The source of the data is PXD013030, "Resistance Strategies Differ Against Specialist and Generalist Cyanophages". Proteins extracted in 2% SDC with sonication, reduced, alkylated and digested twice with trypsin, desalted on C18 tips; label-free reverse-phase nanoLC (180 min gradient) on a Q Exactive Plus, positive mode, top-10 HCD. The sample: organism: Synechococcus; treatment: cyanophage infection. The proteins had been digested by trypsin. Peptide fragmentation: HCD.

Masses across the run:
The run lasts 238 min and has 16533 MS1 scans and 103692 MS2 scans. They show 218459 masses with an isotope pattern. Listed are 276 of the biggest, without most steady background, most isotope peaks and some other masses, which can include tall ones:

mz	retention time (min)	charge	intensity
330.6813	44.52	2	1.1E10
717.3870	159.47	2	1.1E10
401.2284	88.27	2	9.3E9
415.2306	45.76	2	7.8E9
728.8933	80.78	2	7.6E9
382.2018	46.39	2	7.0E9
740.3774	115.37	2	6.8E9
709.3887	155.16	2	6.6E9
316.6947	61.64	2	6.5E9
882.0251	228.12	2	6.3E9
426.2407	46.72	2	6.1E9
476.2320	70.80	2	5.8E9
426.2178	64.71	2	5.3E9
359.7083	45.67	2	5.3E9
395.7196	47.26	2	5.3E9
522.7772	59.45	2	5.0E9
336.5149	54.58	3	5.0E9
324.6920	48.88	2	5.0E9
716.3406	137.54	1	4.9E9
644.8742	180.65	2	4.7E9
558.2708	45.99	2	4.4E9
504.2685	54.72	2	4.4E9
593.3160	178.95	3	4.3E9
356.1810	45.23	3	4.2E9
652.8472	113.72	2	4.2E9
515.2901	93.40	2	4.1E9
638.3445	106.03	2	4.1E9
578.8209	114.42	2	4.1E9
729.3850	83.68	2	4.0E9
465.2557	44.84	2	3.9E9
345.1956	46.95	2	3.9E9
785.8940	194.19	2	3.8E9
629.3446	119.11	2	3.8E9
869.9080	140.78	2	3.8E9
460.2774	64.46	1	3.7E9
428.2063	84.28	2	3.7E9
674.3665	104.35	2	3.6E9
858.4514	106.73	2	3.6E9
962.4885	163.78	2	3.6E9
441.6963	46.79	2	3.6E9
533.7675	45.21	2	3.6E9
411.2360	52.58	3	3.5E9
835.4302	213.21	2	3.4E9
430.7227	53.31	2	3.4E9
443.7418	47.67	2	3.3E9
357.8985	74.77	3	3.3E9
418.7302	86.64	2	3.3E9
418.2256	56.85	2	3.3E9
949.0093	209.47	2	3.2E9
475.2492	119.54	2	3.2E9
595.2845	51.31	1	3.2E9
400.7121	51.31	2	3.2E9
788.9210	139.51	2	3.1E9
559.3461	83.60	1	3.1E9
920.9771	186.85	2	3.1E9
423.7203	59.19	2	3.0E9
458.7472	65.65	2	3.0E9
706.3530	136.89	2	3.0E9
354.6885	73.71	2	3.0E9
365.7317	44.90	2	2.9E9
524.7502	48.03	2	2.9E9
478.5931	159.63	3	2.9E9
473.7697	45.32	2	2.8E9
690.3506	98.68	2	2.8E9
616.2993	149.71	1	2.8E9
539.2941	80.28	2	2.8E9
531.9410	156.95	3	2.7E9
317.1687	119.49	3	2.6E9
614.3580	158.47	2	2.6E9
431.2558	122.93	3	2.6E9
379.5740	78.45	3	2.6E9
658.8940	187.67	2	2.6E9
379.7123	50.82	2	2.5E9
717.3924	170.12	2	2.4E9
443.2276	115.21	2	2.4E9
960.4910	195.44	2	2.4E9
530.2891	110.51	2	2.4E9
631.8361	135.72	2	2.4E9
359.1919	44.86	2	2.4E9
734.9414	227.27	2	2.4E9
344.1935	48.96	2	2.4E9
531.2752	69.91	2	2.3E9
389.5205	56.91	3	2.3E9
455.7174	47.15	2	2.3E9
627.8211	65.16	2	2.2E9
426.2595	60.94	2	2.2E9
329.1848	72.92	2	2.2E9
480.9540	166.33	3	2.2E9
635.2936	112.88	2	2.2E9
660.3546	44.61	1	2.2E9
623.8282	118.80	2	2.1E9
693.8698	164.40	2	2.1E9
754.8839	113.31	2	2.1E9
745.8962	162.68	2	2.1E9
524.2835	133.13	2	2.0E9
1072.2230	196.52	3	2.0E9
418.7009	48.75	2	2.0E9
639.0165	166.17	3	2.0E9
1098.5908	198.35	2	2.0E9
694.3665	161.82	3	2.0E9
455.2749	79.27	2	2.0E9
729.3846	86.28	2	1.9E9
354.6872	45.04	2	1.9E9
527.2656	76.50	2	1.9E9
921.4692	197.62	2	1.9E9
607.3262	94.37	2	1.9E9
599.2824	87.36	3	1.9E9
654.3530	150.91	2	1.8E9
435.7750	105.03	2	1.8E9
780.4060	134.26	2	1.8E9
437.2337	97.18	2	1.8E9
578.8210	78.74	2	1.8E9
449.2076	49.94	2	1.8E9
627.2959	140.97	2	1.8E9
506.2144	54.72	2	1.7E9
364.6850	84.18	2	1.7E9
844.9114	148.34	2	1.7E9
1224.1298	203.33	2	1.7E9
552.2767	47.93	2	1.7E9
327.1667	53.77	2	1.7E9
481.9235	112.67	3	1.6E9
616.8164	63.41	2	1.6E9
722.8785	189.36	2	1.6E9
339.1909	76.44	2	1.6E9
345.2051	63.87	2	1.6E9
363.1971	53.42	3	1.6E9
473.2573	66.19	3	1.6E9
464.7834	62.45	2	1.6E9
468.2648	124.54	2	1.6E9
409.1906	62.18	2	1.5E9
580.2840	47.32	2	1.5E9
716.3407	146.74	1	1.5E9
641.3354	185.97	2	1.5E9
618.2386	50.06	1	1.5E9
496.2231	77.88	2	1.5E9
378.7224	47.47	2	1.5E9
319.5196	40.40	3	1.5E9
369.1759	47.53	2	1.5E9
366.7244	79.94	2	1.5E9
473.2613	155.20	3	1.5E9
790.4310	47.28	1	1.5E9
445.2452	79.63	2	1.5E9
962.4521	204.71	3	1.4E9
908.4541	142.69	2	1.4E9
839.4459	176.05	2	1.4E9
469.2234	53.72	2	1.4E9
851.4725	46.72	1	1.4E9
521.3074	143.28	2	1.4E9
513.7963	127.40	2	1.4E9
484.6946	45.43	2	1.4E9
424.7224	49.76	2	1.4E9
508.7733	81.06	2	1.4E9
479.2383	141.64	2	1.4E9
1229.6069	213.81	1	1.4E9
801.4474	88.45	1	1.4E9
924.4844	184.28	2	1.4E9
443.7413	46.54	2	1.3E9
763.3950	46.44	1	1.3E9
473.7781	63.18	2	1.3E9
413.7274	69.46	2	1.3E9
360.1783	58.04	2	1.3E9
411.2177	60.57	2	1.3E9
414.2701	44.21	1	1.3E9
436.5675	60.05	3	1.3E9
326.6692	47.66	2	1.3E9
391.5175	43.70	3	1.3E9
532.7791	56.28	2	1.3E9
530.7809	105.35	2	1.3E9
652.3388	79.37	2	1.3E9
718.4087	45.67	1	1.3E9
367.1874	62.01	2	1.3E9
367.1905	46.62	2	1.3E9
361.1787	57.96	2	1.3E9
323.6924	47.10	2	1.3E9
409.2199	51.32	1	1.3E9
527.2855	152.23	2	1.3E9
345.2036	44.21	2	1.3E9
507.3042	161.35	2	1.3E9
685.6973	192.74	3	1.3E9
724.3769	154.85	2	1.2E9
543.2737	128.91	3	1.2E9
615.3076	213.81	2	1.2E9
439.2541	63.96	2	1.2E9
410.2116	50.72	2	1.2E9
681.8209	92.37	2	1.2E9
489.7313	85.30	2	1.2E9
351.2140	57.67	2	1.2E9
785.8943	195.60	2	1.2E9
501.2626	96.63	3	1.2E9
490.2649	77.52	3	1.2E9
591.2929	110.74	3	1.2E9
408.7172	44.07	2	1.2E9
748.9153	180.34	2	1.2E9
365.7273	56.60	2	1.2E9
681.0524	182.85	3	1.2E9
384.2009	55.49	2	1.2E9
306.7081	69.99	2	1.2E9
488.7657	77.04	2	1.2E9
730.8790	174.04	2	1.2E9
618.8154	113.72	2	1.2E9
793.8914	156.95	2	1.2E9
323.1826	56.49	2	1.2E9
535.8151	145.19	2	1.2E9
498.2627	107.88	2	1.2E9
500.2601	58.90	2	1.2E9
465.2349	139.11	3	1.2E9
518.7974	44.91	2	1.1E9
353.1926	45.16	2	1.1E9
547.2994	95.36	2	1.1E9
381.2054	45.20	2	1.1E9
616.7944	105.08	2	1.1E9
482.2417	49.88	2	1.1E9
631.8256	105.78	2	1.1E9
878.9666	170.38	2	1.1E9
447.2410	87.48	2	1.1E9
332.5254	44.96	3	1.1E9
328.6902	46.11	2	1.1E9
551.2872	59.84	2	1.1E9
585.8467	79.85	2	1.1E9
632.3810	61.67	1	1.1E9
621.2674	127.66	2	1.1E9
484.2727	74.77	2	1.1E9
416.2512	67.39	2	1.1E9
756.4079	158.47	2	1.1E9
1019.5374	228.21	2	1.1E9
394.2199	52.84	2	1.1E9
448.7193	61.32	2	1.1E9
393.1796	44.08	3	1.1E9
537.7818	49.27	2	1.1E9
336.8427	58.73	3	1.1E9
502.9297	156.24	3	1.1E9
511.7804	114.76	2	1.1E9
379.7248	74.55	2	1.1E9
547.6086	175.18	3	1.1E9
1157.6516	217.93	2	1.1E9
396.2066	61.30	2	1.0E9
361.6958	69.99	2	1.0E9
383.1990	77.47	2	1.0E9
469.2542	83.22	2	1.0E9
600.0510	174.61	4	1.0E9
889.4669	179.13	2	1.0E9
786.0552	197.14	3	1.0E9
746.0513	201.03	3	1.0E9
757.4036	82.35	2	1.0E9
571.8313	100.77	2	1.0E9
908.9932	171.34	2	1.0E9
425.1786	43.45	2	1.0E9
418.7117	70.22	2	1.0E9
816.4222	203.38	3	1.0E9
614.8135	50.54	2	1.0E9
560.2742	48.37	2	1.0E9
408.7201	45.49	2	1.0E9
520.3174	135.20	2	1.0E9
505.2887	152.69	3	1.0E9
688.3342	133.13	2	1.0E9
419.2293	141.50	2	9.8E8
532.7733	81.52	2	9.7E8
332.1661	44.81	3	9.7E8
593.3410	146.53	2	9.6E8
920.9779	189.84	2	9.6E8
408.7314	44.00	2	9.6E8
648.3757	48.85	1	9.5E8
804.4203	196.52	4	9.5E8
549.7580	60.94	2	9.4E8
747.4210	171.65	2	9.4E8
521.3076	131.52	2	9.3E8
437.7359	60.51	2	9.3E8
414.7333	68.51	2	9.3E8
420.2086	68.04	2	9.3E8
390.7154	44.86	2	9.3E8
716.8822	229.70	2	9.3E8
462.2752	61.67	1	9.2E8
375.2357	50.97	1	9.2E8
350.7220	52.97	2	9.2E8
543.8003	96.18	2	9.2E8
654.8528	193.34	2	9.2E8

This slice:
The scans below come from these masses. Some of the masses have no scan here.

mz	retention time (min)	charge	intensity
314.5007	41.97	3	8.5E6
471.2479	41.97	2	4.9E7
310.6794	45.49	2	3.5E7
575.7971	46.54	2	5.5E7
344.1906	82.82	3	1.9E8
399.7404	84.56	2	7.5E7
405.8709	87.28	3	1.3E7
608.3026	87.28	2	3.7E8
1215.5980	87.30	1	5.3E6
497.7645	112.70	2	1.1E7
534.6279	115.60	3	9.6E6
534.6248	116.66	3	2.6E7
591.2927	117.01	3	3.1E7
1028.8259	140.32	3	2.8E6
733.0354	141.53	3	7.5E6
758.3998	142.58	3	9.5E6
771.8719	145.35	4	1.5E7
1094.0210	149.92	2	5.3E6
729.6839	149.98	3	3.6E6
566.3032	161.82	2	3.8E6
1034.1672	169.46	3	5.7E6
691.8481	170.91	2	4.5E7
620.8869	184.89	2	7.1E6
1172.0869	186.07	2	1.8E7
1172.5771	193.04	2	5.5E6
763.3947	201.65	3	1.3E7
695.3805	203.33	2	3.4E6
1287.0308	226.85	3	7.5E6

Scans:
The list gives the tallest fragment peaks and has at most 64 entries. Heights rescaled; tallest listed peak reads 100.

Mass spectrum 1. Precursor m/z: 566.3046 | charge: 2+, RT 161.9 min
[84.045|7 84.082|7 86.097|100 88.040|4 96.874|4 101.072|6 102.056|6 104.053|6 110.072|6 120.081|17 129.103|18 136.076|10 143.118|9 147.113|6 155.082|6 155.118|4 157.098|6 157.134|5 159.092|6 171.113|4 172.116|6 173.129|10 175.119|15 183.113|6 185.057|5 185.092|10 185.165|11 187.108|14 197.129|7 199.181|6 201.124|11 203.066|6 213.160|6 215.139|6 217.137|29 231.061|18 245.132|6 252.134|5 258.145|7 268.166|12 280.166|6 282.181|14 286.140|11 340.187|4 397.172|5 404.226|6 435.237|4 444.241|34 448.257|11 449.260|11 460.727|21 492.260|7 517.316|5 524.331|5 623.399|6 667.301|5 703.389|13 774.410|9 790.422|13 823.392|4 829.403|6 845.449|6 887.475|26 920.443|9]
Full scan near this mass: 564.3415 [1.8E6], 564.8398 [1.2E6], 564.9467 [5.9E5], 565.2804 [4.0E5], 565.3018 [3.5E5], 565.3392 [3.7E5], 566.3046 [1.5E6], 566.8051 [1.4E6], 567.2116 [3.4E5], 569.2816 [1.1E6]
Fragment ions: 175.12 y1, 404.23 y3, 703.39 y5, 790.42 y6, 887.48 y7, 444.24 y7^2, 245.13 b2, 435.24 y7-H2O^2, 217.14 a2, 157.10 internal-PS-CO, 185.09 internal-PS, 197.13 internal-LT-H2O, 215.14 internal-LT, 84.05 immonium Q-NH3, 86.10 immonium L/I, 101.07 immonium Q, 104.05 immonium M, 159.09 immonium W
Candidate: MLPSWLTQR - 99%

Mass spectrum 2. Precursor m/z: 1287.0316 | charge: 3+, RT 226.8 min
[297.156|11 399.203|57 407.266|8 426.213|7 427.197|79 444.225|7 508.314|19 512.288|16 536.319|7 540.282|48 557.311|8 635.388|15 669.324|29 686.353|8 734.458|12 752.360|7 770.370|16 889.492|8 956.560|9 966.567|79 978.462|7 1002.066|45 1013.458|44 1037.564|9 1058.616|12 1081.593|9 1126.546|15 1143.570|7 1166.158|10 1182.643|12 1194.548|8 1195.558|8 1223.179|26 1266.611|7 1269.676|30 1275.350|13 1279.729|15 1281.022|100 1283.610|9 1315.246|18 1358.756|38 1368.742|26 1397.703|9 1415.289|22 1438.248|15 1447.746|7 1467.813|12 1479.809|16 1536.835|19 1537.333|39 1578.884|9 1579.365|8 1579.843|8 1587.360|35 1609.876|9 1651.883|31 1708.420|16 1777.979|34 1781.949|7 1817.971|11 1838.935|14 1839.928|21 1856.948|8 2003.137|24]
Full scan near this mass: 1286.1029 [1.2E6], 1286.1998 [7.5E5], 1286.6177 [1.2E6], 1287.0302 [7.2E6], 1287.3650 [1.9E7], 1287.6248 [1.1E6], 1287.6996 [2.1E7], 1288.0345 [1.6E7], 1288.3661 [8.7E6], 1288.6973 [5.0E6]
Fragment ions: 407.27 y3, 508.31 y4, 966.57 y8, 1081.59 y9, 1182.64 y10, 1269.68 y11, 1368.74 y12, 1467.81 y13, 1609.88 y15, 1777.98 y17, 889.49 y17^2, 2003.14 y19, 1002.07 y19^2, 1058.62 y20^2, 1166.16 y22^2, 1223.18 y23^2, 1279.73 y24^2, 1315.25 y25^2, 1358.76 y26^2, 1415.29 y27^2, 1479.81 y28^2, 1536.84 y29^2, 1587.36 y30^2, 1651.88 y31^2, 1708.42 y32^2, 1781.95 y33^2, 297.16 b3, 444.23 b4, 557.31 b5, 686.35 b6, 1143.57 b10, 1856.95 b17, 426.21 b4-H2O, 427.20 b4-NH3, 540.28 b5-NH3, 669.32 b6-NH3, 770.37 b7-NH3, 1013.46 b9-NH3, 1126.55 b10-NH3, 1397.70 b13-NH3, 1838.94 b17-H2O, 1839.93 b17-NH3, 1438.25 b28-H2O^2, 1281.02 precursor-H2O^3, 536.32 internal-PKPAAA, 1537.33 y29^2 13C
Candidate: QPAFLETNELSAINSQLPKPAAAVVSTDPTFITFLK - 90%

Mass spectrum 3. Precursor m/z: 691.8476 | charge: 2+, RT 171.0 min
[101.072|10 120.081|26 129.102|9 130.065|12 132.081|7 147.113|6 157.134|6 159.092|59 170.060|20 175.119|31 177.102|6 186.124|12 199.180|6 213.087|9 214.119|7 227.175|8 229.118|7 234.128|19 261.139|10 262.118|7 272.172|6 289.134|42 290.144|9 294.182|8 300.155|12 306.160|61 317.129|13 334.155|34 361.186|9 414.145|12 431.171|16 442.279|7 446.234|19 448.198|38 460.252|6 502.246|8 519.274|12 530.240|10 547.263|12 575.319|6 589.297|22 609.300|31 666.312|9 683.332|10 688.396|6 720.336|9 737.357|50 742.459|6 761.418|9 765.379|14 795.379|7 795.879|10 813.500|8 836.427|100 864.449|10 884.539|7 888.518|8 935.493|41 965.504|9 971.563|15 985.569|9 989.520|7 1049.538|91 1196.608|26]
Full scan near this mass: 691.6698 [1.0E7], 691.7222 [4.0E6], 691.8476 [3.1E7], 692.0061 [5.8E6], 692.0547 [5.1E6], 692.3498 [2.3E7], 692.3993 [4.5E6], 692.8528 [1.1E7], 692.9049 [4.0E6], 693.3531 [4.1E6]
Fragment ions: 175.12 y1, 290.14 y2, 446.23 y4, 609.30 y5, 737.36 y6, 836.43 y7, 935.49 y8, 1049.54 y9, 1196.61 y10, 334.16 b2, 448.20 b3, 547.26 b4, 720.34 y6-NH3, 431.17 b3-NH3, 530.24 b4-NH3, 306.16 a2, 519.27 a4, 683.33 precursor-NH3^2, 186.12 internal-NV-CO, 214.12 internal-NV, 262.12 internal-FN, 361.19 internal-FNV, 460.25 internal-FNVV, 101.07 immonium Q, 120.08 immonium F, 159.09 immonium W
Candidate: WFNVVQYGVDR - 99%
Likely interfering peptide: LDALSAAQGLAVVR, 2+, precursor 692.40. Ions: 229.12 b2, 300.16 b3, 742.46 y7, 813.50 y8, 971.56 y10

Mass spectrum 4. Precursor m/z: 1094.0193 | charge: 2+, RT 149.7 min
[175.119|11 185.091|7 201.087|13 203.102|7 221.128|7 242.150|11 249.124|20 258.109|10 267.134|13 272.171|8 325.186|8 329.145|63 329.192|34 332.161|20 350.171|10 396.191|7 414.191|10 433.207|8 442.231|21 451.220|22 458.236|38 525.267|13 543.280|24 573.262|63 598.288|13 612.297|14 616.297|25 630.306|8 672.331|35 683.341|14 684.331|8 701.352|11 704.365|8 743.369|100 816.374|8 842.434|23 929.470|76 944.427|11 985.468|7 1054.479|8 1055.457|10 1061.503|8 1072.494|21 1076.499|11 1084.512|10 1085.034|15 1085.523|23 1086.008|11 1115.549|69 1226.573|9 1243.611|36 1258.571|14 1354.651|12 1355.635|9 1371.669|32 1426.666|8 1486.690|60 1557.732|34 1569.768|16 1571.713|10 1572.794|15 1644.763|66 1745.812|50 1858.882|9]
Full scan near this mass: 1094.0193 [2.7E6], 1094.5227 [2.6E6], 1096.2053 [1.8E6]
Fragment ions: 175.12 y1, 272.17 y2, 329.19 y3, 458.24 y4, 573.26 y5, 672.33 y6, 743.37 y7, 842.43 y8, 929.47 y9, 1115.55 y10, 1243.61 y11, 1371.67 y12, 1486.69 y13, 1557.73 y14, 1644.76 y15, 1745.81 y16, 201.09 b2, 329.15 b3, 442.23 b4, 543.28 b5, 630.31 b6, 701.35 b7, 816.37 b8, 944.43 b9, 1072.49 b10, 1258.57 b11, 1226.57 y11-NH3, 1354.65 y12-NH3, 985.47 y18-NH3^2, 525.27 b5-H2O, 612.30 b6-H2O, 683.34 b7-H2O, 1054.48 b10-H2O, 1055.46 b10-NH3, 1426.67 b13-H2O, 242.15 internal-QL, 258.11 internal-EQ
Candidate: AEQLTSADQQWSVAVDEGPR - 99%

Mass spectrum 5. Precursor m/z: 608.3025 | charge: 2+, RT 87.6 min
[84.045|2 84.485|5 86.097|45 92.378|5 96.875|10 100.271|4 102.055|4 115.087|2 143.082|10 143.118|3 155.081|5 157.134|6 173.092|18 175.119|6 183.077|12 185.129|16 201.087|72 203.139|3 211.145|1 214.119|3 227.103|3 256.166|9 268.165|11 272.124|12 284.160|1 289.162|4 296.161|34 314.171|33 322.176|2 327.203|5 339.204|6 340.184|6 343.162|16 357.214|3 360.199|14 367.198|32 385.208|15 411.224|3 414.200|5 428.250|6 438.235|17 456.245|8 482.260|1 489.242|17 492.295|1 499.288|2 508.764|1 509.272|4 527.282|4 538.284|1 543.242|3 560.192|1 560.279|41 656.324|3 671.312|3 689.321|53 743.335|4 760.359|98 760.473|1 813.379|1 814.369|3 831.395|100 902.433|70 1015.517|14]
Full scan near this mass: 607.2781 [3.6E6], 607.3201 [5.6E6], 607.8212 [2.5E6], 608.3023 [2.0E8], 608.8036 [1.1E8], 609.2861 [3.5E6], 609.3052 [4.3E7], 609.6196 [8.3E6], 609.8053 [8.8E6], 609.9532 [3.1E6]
Fragment ions: 175.12 y1, 289.16 y2, 360.20 y3, 489.24 y4, 560.28 y5, 689.32 y6, 760.36 y7, 831.40 y8, 902.43 y9, 1015.52 y10, 201.09 b2, 314.17 b3, 385.21 b4, 456.25 b5, 527.28 b6, 656.32 b7, 671.31 y6-H2O, 743.34 y7-NH3, 813.38 y8-H2O, 814.37 y8-NH3, 183.08 b2-H2O, 296.16 b3-H2O, 367.20 b4-H2O, 438.24 b5-H2O, 509.27 b6-H2O, 102.06 a1, 173.09 a2, 357.21 a4, 428.25 a5, 499.29 a6, 115.09 internal-AA-CO, 143.08 internal-AA, 157.13 internal-AL-CO, 185.13 internal-AL, 214.12 internal-AAA, 256.17 internal-ALA, 272.12 internal-AAE, 327.20 internal-ALAA, 343.16 internal-AAAE, 84.05 immonium E-H2O, 86.10 immonium L/I
Candidate: EALAAAEAEANR - 99%

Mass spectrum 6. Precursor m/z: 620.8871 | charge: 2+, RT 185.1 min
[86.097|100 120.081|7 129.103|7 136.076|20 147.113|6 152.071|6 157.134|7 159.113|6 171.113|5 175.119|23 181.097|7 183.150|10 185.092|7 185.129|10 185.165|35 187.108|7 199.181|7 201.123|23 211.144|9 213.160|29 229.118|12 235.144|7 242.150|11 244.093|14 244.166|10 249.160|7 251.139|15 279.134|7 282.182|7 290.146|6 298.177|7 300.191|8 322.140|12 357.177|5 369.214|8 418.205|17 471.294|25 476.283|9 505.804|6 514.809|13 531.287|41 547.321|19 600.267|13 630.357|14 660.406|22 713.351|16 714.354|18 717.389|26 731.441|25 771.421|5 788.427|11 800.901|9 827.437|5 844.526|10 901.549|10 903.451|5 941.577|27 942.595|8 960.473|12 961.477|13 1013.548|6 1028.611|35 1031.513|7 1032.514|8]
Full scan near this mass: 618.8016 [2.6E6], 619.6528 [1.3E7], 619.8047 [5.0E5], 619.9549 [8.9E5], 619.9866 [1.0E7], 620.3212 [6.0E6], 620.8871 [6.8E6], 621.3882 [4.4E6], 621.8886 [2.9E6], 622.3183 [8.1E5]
Fragment ions: 175.12 y1, 476.28 y4, 547.32 y5, 660.41 y6, 731.44 y7, 844.53 y8, 941.58 y9, 471.29 y9^2, 1028.61 y10, 514.81 y10^2, 213.16 b2, 300.19 b3, 505.80 y10-H2O^2, 282.18 b3-H2O, 185.17 a2, 157.13 internal-LA-CO, 159.11 internal-VS-CO, 183.15 internal-PL-CO, 185.09 internal-SP, 185.13 internal-LA, 187.11 internal-VS, 201.12 internal-LS, 211.14 internal-PL, 298.18 internal-SPL, 369.21 internal-SPLA, 86.10 immonium L/I
Candidate: LVSPLALATLSR - 99%

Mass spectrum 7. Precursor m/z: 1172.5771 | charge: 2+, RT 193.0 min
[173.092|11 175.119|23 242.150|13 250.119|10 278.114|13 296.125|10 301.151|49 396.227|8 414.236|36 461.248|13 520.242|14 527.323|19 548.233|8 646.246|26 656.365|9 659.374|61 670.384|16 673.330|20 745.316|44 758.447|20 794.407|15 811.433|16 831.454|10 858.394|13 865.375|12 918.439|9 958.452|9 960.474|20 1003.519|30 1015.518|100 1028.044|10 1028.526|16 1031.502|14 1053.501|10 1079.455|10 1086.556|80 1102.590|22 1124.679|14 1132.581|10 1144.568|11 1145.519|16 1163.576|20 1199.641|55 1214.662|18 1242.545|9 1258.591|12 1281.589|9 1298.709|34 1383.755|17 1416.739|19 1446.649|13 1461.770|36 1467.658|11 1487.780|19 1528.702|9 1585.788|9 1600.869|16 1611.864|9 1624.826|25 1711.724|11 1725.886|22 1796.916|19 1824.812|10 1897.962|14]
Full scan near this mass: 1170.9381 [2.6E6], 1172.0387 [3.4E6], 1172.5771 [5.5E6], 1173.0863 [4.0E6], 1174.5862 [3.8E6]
Fragment ions: 175.12 y1, 1015.52 y10, 1086.56 y11, 1199.64 y12, 1298.71 y13, 1461.77 y14, 1624.83 y15, 1725.89 y16, 1796.92 y17, 548.23 b5, 1145.52 b10, 1258.59 b11, 865.38 b8-H2O, 520.24 a5, 1163.58 precursor-H2O^2, 242.15 internal-GIA
Candidate: FN(deam)DGIATYYVIAPSEASANLAR - 85%

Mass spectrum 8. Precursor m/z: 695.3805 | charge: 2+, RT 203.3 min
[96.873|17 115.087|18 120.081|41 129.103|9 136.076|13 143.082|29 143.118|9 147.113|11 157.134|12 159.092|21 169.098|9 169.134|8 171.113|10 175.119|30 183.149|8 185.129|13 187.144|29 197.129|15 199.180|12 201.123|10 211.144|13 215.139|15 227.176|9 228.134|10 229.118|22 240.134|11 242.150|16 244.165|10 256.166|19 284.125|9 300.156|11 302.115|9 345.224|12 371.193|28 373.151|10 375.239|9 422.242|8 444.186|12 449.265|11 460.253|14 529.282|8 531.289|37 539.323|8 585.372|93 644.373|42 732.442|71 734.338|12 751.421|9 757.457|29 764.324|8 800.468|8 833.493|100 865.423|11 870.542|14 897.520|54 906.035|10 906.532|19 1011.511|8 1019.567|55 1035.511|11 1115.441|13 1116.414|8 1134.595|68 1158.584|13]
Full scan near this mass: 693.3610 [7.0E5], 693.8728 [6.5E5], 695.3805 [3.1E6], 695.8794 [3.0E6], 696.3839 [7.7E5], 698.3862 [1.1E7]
Fragment ions: 175.12 y1, 375.24 y3, 585.37 y5, 732.44 y6, 833.49 y7, 1019.57 y8, 1134.60 y9, 143.08 b2, 256.17 b3, 371.19 b4, 115.09 a2, 157.13 internal-AI-CO, 183.15 internal-PI-CO, 185.13 internal-AI, 187.14 internal-IT-CO, 197.13 internal-IT-H2O, 201.12 internal-TV, 211.14 internal-PI, 215.14 internal-IT, 229.12 internal-ID, 300.16 internal-AID, 302.12 internal-DW, 120.08 immonium F, 159.09 immonium W
Candidate: AAIDWTFPITVR - 99%
Likely interfering peptide: LNTEGDDSPADVLILADVAR, 3+, precursor 695.36. Ions: 228.13 b2, 345.22 y3, 460.25 y4, 531.29 y5, 644.37 y6, 757.46 y7, 870.54 y8

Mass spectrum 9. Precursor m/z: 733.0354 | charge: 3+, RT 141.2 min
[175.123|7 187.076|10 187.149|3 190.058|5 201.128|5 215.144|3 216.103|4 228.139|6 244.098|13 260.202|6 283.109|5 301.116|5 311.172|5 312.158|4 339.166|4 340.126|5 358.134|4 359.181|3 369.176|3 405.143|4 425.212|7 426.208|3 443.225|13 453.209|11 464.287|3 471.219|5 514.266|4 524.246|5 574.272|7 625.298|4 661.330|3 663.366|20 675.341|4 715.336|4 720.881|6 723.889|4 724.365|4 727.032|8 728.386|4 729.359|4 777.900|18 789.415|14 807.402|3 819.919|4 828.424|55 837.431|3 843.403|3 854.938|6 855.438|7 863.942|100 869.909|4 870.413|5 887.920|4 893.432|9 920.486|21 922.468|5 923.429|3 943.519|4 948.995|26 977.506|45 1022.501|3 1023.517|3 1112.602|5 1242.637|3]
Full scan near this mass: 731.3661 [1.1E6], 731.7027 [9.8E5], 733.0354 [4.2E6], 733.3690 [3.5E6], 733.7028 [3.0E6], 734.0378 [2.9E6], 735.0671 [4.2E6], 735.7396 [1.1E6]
Fragment ions: 464.29 y4, 1112.60 y10, 663.37 y12^2, 720.88 y13^2, 777.90 y14^2, 828.42 y15^2, 863.94 y16^2, 920.49 y17^2, 949.00 y18^2, 977.51 y19^2, 301.12 b4, 358.13 b5, 471.22 b6, 819.92 y15-NH3^2, 854.94 y16-H2O^2, 855.44 y16-NH3^2, 340.13 b5-H2O, 453.21 b6-H2O, 524.25 b7-H2O, 625.30 b8-H2O, 443.23 a6, 727.03 precursor-H2O^3, 426.21 internal-DGRP
Candidate: GGEGGLATNDGRPTSVTYGFLK - 99%

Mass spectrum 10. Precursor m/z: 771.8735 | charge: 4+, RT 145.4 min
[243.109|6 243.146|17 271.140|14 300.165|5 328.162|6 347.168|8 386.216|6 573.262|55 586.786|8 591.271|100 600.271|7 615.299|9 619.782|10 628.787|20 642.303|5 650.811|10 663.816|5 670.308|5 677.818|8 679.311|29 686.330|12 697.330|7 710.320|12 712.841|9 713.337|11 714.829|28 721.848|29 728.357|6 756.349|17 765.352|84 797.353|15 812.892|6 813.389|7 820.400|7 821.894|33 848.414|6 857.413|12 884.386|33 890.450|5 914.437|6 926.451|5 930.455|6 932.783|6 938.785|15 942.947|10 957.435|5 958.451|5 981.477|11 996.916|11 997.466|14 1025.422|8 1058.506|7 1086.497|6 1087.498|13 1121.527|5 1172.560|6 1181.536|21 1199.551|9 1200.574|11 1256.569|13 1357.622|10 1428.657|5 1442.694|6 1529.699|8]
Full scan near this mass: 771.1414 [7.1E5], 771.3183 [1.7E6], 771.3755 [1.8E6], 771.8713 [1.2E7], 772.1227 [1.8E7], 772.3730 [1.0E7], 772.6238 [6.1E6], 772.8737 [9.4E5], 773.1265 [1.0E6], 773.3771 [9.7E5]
Fragment ions: 347.17 y3, 573.26 y5, 710.32 y6, 797.35 y7, 884.39 y8, 997.47 y9, 1199.55 y10, 600.27 y10^2, 1256.57 y11, 628.79 y11^2, 1357.62 y12, 679.31 y12^2, 1428.66 y13, 714.83 y13^2, 1529.70 y14, 765.35 y14^2, 821.89 y15^2, 857.41 y16^2, 914.44 y17^2, 942.95 y18^2, 1121.53 y21^2, 938.79 y28^3, 981.48 y30^3, 271.14 b4, 328.16 b5, 958.45 b12, 1087.50 b13, 1200.57 b14, 686.33 b16^2, 1442.69 b17, 721.85 b17^2, 1181.54 y10-H2O, 591.27 y10-H2O^2, 619.78 y11-H2O^2, 670.31 y12-H2O^2, 756.35 y14-H2O^2, 812.89 y15-H2O^2, 813.39 y15-NH3^2, 848.41 y16-H2O^2, 697.33 b10-H2O, 677.82 b16-NH3^2, 712.84 b17-H2O^2, 713.34 b17-NH3^2, 820.40 b19-NH3^2, 243.15 a4, 300.17 a5, 243.11 internal-GNA
Candidate: AAGAGGGTTAKDELGNAITATGW(ox)LSSHPEGDR - 90%

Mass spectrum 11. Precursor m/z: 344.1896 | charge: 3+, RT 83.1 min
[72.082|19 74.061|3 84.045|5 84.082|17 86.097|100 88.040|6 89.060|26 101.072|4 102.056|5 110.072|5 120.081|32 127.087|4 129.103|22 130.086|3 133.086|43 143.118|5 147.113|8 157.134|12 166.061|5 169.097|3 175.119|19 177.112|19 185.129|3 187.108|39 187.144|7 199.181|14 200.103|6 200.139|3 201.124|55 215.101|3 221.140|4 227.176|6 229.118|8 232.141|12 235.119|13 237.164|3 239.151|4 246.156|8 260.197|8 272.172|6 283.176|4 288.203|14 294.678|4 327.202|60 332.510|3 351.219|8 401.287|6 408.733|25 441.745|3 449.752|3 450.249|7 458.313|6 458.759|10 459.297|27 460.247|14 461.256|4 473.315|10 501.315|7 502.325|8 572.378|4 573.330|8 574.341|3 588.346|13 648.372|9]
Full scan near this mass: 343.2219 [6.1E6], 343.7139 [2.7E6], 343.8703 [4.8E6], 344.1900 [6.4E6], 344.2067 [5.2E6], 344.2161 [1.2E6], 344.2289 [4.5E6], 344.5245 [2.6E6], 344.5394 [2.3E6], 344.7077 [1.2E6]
Fragment ions: 175.12 y1, 246.16 y2, 473.32 y4, 237.16 y4^2, 588.35 y5, 294.68 y5^2, 351.22 y6^2, 408.73 y7^2, 215.10 b2, 449.75 y8-NH3^2, 88.04 a1, 187.11 a2, 72.08 immonium V, 84.08 immonium K-NH3, 86.10 immonium L/I
Candidate: DVDLDKVAR - 99%

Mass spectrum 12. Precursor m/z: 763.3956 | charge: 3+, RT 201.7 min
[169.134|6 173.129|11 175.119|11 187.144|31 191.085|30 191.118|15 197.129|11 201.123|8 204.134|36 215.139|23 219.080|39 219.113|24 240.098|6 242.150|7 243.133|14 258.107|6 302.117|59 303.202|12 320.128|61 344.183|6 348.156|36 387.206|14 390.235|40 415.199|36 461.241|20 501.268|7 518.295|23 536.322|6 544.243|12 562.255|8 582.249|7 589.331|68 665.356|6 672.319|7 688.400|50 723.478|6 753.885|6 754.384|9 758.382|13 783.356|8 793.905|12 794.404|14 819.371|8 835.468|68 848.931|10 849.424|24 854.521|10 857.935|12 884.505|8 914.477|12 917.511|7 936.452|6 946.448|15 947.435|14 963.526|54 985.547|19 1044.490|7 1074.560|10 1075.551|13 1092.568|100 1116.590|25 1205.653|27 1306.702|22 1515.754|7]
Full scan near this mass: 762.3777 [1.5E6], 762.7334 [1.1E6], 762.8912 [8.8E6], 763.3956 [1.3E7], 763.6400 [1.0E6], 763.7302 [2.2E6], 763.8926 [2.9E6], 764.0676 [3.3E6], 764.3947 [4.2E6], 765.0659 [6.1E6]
Fragment ions: 175.12 y1, 536.32 y4, 884.51 y6, 985.55 y7, 1116.59 y8, 665.36 y10^2, 1515.75 y12, 758.38 y12^2, 793.91 y13^2, 857.94 y14^2, 914.48 y15^2, 219.11 b2, 348.16 b3, 461.24 b4, 848.93 y14-H2O^2, 849.42 y14-NH3^2, 191.12 a2, 258.11 internal-AAD, 794.40 y13^2 13C
Candidate: FAELIQAADNVMTYK(cam)YVVR - 75%

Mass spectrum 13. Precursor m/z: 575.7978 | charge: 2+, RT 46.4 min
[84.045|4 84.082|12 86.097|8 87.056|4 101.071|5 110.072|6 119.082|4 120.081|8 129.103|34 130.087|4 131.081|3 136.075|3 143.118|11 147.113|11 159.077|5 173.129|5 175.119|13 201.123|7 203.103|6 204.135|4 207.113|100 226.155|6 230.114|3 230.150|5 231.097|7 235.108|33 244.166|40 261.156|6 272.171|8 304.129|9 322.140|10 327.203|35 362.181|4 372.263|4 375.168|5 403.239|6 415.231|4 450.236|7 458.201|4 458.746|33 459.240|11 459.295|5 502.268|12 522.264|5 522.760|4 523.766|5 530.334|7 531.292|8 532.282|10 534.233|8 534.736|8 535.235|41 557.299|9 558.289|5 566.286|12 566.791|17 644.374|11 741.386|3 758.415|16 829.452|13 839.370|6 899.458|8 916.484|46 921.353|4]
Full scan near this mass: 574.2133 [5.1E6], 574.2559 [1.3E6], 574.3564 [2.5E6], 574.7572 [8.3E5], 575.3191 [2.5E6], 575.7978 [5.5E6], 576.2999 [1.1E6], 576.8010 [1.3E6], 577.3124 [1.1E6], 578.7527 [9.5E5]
Fragment ions: no assignments
Candidate: none found

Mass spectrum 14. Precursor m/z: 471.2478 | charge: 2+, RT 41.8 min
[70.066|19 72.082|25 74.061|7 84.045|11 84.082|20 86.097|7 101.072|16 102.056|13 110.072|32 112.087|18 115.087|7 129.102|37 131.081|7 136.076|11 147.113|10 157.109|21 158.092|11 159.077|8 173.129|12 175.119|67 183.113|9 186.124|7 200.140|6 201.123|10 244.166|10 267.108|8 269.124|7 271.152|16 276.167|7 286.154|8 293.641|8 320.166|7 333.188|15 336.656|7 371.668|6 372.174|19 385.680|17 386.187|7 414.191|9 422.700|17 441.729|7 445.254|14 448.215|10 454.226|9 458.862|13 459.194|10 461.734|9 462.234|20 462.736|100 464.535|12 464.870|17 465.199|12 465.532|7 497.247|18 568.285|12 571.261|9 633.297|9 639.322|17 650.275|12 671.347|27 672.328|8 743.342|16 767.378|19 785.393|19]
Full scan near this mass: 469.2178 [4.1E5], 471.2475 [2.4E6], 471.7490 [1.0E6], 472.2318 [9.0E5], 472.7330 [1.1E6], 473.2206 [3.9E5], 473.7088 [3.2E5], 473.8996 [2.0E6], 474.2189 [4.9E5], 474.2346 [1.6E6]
Fragment ions: 175.12 y1, 445.25 y4, 671.35 y6, 785.39 y7, 271.15 b2, 497.25 b4, 568.29 b5, 639.32 b6, 320.17 b6^2, 767.38 b7, 157.11 y1-H2O, 158.09 y1-NH3, 286.15 y2-NH3, 462.74 precursor-NH3^2, 70.07 immonium P, 84.05 immonium E-H2O, 101.07 immonium Q, 102.06 immonium E, 112.09 immonium R-NH3
Candidate: RNPEAAQR - 99%

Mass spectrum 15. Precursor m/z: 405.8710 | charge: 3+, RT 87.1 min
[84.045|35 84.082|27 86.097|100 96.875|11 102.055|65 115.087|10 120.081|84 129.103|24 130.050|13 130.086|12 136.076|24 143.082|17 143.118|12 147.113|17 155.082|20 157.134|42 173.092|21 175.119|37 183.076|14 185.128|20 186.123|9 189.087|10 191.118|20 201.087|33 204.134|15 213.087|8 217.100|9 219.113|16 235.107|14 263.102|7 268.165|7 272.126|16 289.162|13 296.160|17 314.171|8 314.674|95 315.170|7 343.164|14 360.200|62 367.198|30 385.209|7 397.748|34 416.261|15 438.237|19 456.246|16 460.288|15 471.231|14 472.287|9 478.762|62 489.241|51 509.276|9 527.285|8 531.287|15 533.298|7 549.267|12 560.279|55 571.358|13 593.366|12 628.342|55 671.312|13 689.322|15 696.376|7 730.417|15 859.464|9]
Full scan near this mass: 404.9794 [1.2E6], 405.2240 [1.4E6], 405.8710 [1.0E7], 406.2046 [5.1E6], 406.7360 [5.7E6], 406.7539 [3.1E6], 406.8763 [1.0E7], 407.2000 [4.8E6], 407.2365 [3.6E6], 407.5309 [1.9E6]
The same neutral mass as scan 5, at another charge and at about the same time. The peaks in common include scan 5's b5, b6, y1, y2, y3, y4, y5 and y6.
Fragment ions: 175.12 y1, 289.16 y2, 360.20 y3, 489.24 y4, 560.28 y5, 689.32 y6, 201.09 b2, 314.17 b3, 385.21 b4, 456.25 b5, 527.29 b6, 471.23 y4-H2O, 671.31 y6-H2O, 183.08 b2-H2O, 296.16 b3-H2O, 367.20 b4-H2O, 438.24 b5-H2O, 509.28 b6-H2O, 102.06 a1, 173.09 a2, 115.09 internal-AA-CO, 143.08 internal-AA, 157.13 internal-AL-CO, 185.13 internal-AL, 272.13 internal-AAE, 343.16 internal-AAAE, 84.05 immonium E-H2O, 86.10 immonium L/I
Candidate: EALAAAEAEANR - 99%

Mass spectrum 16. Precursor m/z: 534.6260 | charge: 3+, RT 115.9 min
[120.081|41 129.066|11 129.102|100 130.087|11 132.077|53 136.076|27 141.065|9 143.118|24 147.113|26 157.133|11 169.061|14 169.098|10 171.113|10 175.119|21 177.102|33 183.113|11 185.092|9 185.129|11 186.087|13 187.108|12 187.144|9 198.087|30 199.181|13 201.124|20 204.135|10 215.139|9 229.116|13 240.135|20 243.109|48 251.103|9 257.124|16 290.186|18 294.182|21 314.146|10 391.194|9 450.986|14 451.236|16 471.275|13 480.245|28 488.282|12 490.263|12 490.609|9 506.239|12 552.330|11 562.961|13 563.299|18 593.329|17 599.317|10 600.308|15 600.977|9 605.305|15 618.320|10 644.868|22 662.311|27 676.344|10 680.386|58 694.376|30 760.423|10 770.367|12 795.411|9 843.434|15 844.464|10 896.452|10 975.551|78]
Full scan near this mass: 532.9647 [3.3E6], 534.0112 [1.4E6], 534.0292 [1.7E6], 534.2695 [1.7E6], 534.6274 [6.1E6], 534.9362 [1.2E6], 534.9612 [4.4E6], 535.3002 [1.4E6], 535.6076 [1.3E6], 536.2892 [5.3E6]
Fragment ions: 147.11 y1, 294.18 y2, 480.25 y4, 593.33 y5, 694.38 y6, 975.55 y9, 488.28 y9^2, 552.33 y10^2, 644.87 y12^2, 680.39 y13^2, 243.11 b2, 314.15 b3, 795.41 b8, 129.10 y1-H2O, 130.09 y1-NH3, 257.12 internal-QAG, 120.08 immonium F
Candidate: (cam)-GQAGQKPALTIGEFK - 70%

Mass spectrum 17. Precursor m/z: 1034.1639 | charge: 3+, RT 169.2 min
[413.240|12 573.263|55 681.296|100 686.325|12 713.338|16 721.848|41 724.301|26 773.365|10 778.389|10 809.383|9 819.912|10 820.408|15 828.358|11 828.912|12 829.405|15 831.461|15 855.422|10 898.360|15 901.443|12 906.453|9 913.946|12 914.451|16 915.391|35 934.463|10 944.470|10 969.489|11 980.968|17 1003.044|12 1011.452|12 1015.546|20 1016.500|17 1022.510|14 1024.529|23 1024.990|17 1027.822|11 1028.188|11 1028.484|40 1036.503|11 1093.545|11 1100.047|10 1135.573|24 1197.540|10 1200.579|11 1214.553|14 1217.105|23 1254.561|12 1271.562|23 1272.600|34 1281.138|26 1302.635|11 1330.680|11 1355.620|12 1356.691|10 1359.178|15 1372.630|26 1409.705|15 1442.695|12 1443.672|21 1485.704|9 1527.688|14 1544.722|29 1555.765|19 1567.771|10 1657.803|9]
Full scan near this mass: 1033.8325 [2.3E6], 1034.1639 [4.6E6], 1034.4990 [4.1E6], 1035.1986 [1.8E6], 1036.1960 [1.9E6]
Fragment ions: no assignments
Candidate: no confident match

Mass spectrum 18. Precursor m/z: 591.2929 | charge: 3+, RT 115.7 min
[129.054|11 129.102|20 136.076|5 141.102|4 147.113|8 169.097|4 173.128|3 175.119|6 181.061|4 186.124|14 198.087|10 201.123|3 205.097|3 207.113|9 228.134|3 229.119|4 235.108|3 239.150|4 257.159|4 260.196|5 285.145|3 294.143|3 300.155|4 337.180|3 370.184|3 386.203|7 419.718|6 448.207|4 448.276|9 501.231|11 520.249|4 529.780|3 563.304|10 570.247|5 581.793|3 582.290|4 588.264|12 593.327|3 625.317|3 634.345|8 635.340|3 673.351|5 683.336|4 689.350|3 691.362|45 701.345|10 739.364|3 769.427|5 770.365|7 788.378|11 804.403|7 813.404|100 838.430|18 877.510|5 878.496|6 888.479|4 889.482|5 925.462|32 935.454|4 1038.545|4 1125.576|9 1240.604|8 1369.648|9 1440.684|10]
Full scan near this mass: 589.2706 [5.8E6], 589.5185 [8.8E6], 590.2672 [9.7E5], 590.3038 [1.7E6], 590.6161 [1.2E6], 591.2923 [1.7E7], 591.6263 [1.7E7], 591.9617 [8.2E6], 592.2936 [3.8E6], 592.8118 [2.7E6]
Fragment ions: 147.11 y1, 689.35 y6, 169.10 b2, 593.33 b6, 129.10 y1-H2O, 141.10 a2
Candidate: APPEVVAEC(cam)QANLDEK with an M+2 precursor - 40%

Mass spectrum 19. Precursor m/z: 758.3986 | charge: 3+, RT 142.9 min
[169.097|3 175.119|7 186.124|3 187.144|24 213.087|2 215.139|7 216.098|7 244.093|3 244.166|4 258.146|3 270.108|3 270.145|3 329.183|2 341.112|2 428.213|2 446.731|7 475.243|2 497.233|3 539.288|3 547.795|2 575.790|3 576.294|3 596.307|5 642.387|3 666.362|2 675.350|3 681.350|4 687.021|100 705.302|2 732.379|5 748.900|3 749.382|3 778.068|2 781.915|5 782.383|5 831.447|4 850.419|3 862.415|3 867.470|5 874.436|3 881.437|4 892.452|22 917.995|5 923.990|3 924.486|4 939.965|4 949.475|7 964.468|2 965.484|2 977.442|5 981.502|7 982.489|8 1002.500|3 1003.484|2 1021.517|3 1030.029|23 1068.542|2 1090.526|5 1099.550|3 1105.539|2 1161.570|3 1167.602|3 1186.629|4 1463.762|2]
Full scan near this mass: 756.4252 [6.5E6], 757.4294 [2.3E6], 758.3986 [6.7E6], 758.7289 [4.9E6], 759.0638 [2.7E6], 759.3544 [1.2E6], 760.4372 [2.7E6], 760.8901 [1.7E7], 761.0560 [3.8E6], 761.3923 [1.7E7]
Fragment ions: no assignments
Candidate: none found

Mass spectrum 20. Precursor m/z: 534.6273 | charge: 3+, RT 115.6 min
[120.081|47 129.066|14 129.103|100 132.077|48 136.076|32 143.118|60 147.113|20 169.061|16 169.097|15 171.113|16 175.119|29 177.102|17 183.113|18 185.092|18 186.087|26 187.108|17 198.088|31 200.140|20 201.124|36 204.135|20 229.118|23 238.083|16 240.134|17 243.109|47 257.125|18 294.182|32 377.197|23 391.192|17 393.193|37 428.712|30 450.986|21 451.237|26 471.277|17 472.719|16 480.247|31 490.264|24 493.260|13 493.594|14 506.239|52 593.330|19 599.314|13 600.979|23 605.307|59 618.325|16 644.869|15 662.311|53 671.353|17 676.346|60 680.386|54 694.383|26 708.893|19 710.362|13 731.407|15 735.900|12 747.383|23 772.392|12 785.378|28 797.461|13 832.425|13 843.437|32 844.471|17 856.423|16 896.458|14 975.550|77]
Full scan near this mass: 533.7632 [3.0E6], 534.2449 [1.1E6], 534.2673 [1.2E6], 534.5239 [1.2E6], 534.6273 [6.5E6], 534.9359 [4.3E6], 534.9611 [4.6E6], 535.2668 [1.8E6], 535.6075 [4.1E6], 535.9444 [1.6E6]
Fragment ions: 147.11 y1, 294.18 y2, 480.25 y4, 593.33 y5, 694.38 y6, 975.55 y9, 644.87 y12^2, 680.39 y13^2, 243.11 b2, 129.10 y1-H2O, 735.90 y14-NH3^2, 257.13 internal-QAG, 120.08 immonium F
Candidate: (cam)-GQAGQKPALTIGEFK - 50%; GQAGQK(cam)PALTIGEFK - 20%
Too few site-determining ions to place the modification firmly.

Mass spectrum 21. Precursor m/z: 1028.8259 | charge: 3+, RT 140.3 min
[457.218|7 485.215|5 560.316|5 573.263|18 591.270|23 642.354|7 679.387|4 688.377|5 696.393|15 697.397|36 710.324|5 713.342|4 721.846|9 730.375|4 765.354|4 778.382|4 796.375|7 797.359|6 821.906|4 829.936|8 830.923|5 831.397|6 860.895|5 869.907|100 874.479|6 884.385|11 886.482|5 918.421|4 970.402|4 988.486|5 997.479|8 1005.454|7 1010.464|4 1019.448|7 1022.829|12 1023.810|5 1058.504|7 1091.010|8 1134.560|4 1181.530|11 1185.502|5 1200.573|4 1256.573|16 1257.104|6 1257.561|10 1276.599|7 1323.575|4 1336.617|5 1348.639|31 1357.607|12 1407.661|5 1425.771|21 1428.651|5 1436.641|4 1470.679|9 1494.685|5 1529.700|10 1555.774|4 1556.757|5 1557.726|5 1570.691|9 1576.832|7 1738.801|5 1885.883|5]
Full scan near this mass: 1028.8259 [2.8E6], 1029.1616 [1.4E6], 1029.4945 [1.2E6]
Fragment ions: 573.26 y5, 710.32 y6, 797.36 y7, 884.39 y8, 997.48 y9, 1256.57 y11, 1357.61 y12, 1428.65 y13, 1529.70 y14, 765.35 y14^2, 821.91 y15^2, 1407.66 y28^2, 1200.57 b14, 721.85 b17^2, 1555.77 b18, 778.38 b18^2, 1181.53 y10-H2O, 591.27 y10-H2O^2, 713.34 b17-NH3^2, 1022.83 precursor-H2O^3
Candidate: AAGAGGGTTAKDELGNAITATGW(ox)LSSHPEGDR - 40%

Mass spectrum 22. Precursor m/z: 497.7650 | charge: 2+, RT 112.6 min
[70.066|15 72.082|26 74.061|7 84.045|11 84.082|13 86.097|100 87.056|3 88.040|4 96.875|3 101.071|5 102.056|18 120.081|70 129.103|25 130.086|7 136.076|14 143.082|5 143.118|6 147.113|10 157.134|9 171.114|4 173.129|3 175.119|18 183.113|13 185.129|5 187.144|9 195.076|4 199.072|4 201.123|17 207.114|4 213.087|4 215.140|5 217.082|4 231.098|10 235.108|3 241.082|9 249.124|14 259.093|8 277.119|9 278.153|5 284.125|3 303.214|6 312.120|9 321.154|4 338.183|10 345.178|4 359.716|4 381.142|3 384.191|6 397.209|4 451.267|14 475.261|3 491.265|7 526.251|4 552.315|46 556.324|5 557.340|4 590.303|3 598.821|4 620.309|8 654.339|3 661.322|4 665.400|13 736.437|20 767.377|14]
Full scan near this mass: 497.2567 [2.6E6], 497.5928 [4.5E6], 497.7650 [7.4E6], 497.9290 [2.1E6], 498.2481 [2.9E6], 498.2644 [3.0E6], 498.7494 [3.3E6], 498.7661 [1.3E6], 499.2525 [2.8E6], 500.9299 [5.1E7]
Fragment ions: 175.12 y1, 338.18 y2, 451.27 y3, 552.32 y4, 665.40 y5, 736.44 y6, 259.09 b2, 321.15 y2-NH3, 359.72 y6-H2O^2, 241.08 b2-H2O, 312.12 b3-H2O, 526.25 b5-H2O, 102.06 a1, 231.10 a2, 157.13 internal-AL-CO, 185.13 internal-AL, 187.14 internal-LT-CO, 215.14 internal-LT, 74.06 immonium T, 84.05 immonium E-H2O, 86.10 immonium L/I, 136.08 immonium Y
Candidate: EEALTLYR - 99%

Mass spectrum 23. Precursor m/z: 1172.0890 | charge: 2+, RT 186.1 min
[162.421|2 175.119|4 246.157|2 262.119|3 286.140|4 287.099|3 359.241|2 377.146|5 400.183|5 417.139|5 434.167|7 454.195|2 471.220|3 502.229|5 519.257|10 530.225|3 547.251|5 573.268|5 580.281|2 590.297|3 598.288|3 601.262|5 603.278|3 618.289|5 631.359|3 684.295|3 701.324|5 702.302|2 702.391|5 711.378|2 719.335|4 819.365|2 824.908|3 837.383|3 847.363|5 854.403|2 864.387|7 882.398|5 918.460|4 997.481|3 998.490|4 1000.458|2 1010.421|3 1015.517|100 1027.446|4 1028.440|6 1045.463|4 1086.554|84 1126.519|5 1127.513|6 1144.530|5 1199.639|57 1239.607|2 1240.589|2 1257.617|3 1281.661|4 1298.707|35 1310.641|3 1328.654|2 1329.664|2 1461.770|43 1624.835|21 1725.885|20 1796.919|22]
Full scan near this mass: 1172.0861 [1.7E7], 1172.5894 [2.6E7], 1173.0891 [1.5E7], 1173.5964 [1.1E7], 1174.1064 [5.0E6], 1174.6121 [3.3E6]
Compared with scan 7, this peptide measures about 0.98 Da lighter. Recurring here: scan 7's y10, y11, y12, y13, y14, y15, y16 and y17. Shifted by that mass: scan 7's b5 to 547.25, b10 to 1144.53, b11 to 1257.62.
Fragment ions: 175.12 y1, 246.16 y2, 359.24 y3, 631.36 y6, 702.39 y7, 918.46 y9, 1015.52 y10, 1086.55 y11, 1199.64 y12, 1298.71 y13, 1461.77 y14, 1624.84 y15, 1725.89 y16, 1796.92 y17, 262.12 b2, 377.15 b3, 434.17 b4, 547.25 b5, 618.29 b6, 719.34 b7, 882.40 b8, 1045.46 b9, 1144.53 b10, 1257.62 b11, 1328.65 b12, 998.49 y10-NH3, 417.14 b4-NH3, 530.23 b5-NH3, 601.26 b6-NH3, 701.32 b7-H2O, 864.39 b8-H2O, 1027.45 b9-H2O, 1028.44 b9-NH3, 1126.52 b10-H2O, 1127.51 b10-NH3, 1239.61 b11-H2O, 1240.59 b11-NH3, 1310.64 b12-H2O, 519.26 a5, 590.30 a6, 854.40 a8, 286.14 internal-DGI, 287.10 internal-NDG, 400.18 internal-NDGI, 1329.66 b12 13C
Candidate: FNDGIATYYVIAPSEASANLAR - 99%

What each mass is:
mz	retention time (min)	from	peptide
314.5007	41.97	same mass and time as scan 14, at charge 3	RNPEAAQR
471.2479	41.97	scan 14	RNPEAAQR
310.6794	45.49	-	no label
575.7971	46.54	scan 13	no label
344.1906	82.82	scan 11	DVDLDKVAR
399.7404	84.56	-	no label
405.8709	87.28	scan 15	EALAAAEAEANR
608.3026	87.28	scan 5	EALAAAEAEANR
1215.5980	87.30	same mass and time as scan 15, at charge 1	EALAAAEAEANR
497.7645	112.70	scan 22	EEALTLYR
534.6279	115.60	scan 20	(cam)-GQAGQKPALTIGEFK (uncertain)
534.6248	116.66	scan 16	(cam)-GQAGQKPALTIGEFK (uncertain)
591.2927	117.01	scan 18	APPEVVAEC(cam)QANLDEK with an M+2 precursor (only a guess)
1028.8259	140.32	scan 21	AAGAGGGTTAKDELGNAITATGW(ox)LSSHPEGDR (only a guess)
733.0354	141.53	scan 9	GGEGGLATNDGRPTSVTYGFLK
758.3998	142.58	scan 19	no label
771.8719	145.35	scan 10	AAGAGGGTTAKDELGNAITATGW(ox)LSSHPEGDR
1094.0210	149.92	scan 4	AEQLTSADQQWSVAVDEGPR
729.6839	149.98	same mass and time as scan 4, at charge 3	AEQLTSADQQWSVAVDEGPR
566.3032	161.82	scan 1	MLPSWLTQR
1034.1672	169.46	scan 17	no label
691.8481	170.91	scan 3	WFNVVQYGVDR
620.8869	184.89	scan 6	LVSPLALATLSR
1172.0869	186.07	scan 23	FNDGIATYYVIAPSEASANLAR
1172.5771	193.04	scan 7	FN(deam)DGIATYYVIAPSEASANLAR
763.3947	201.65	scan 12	FAELIQAADNVMTYK(cam)YVVR (uncertain)
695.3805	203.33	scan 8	AAIDWTFPITVR
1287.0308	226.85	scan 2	QPAFLETNELSAINSQLPKPAAAVVSTDPTFITFLK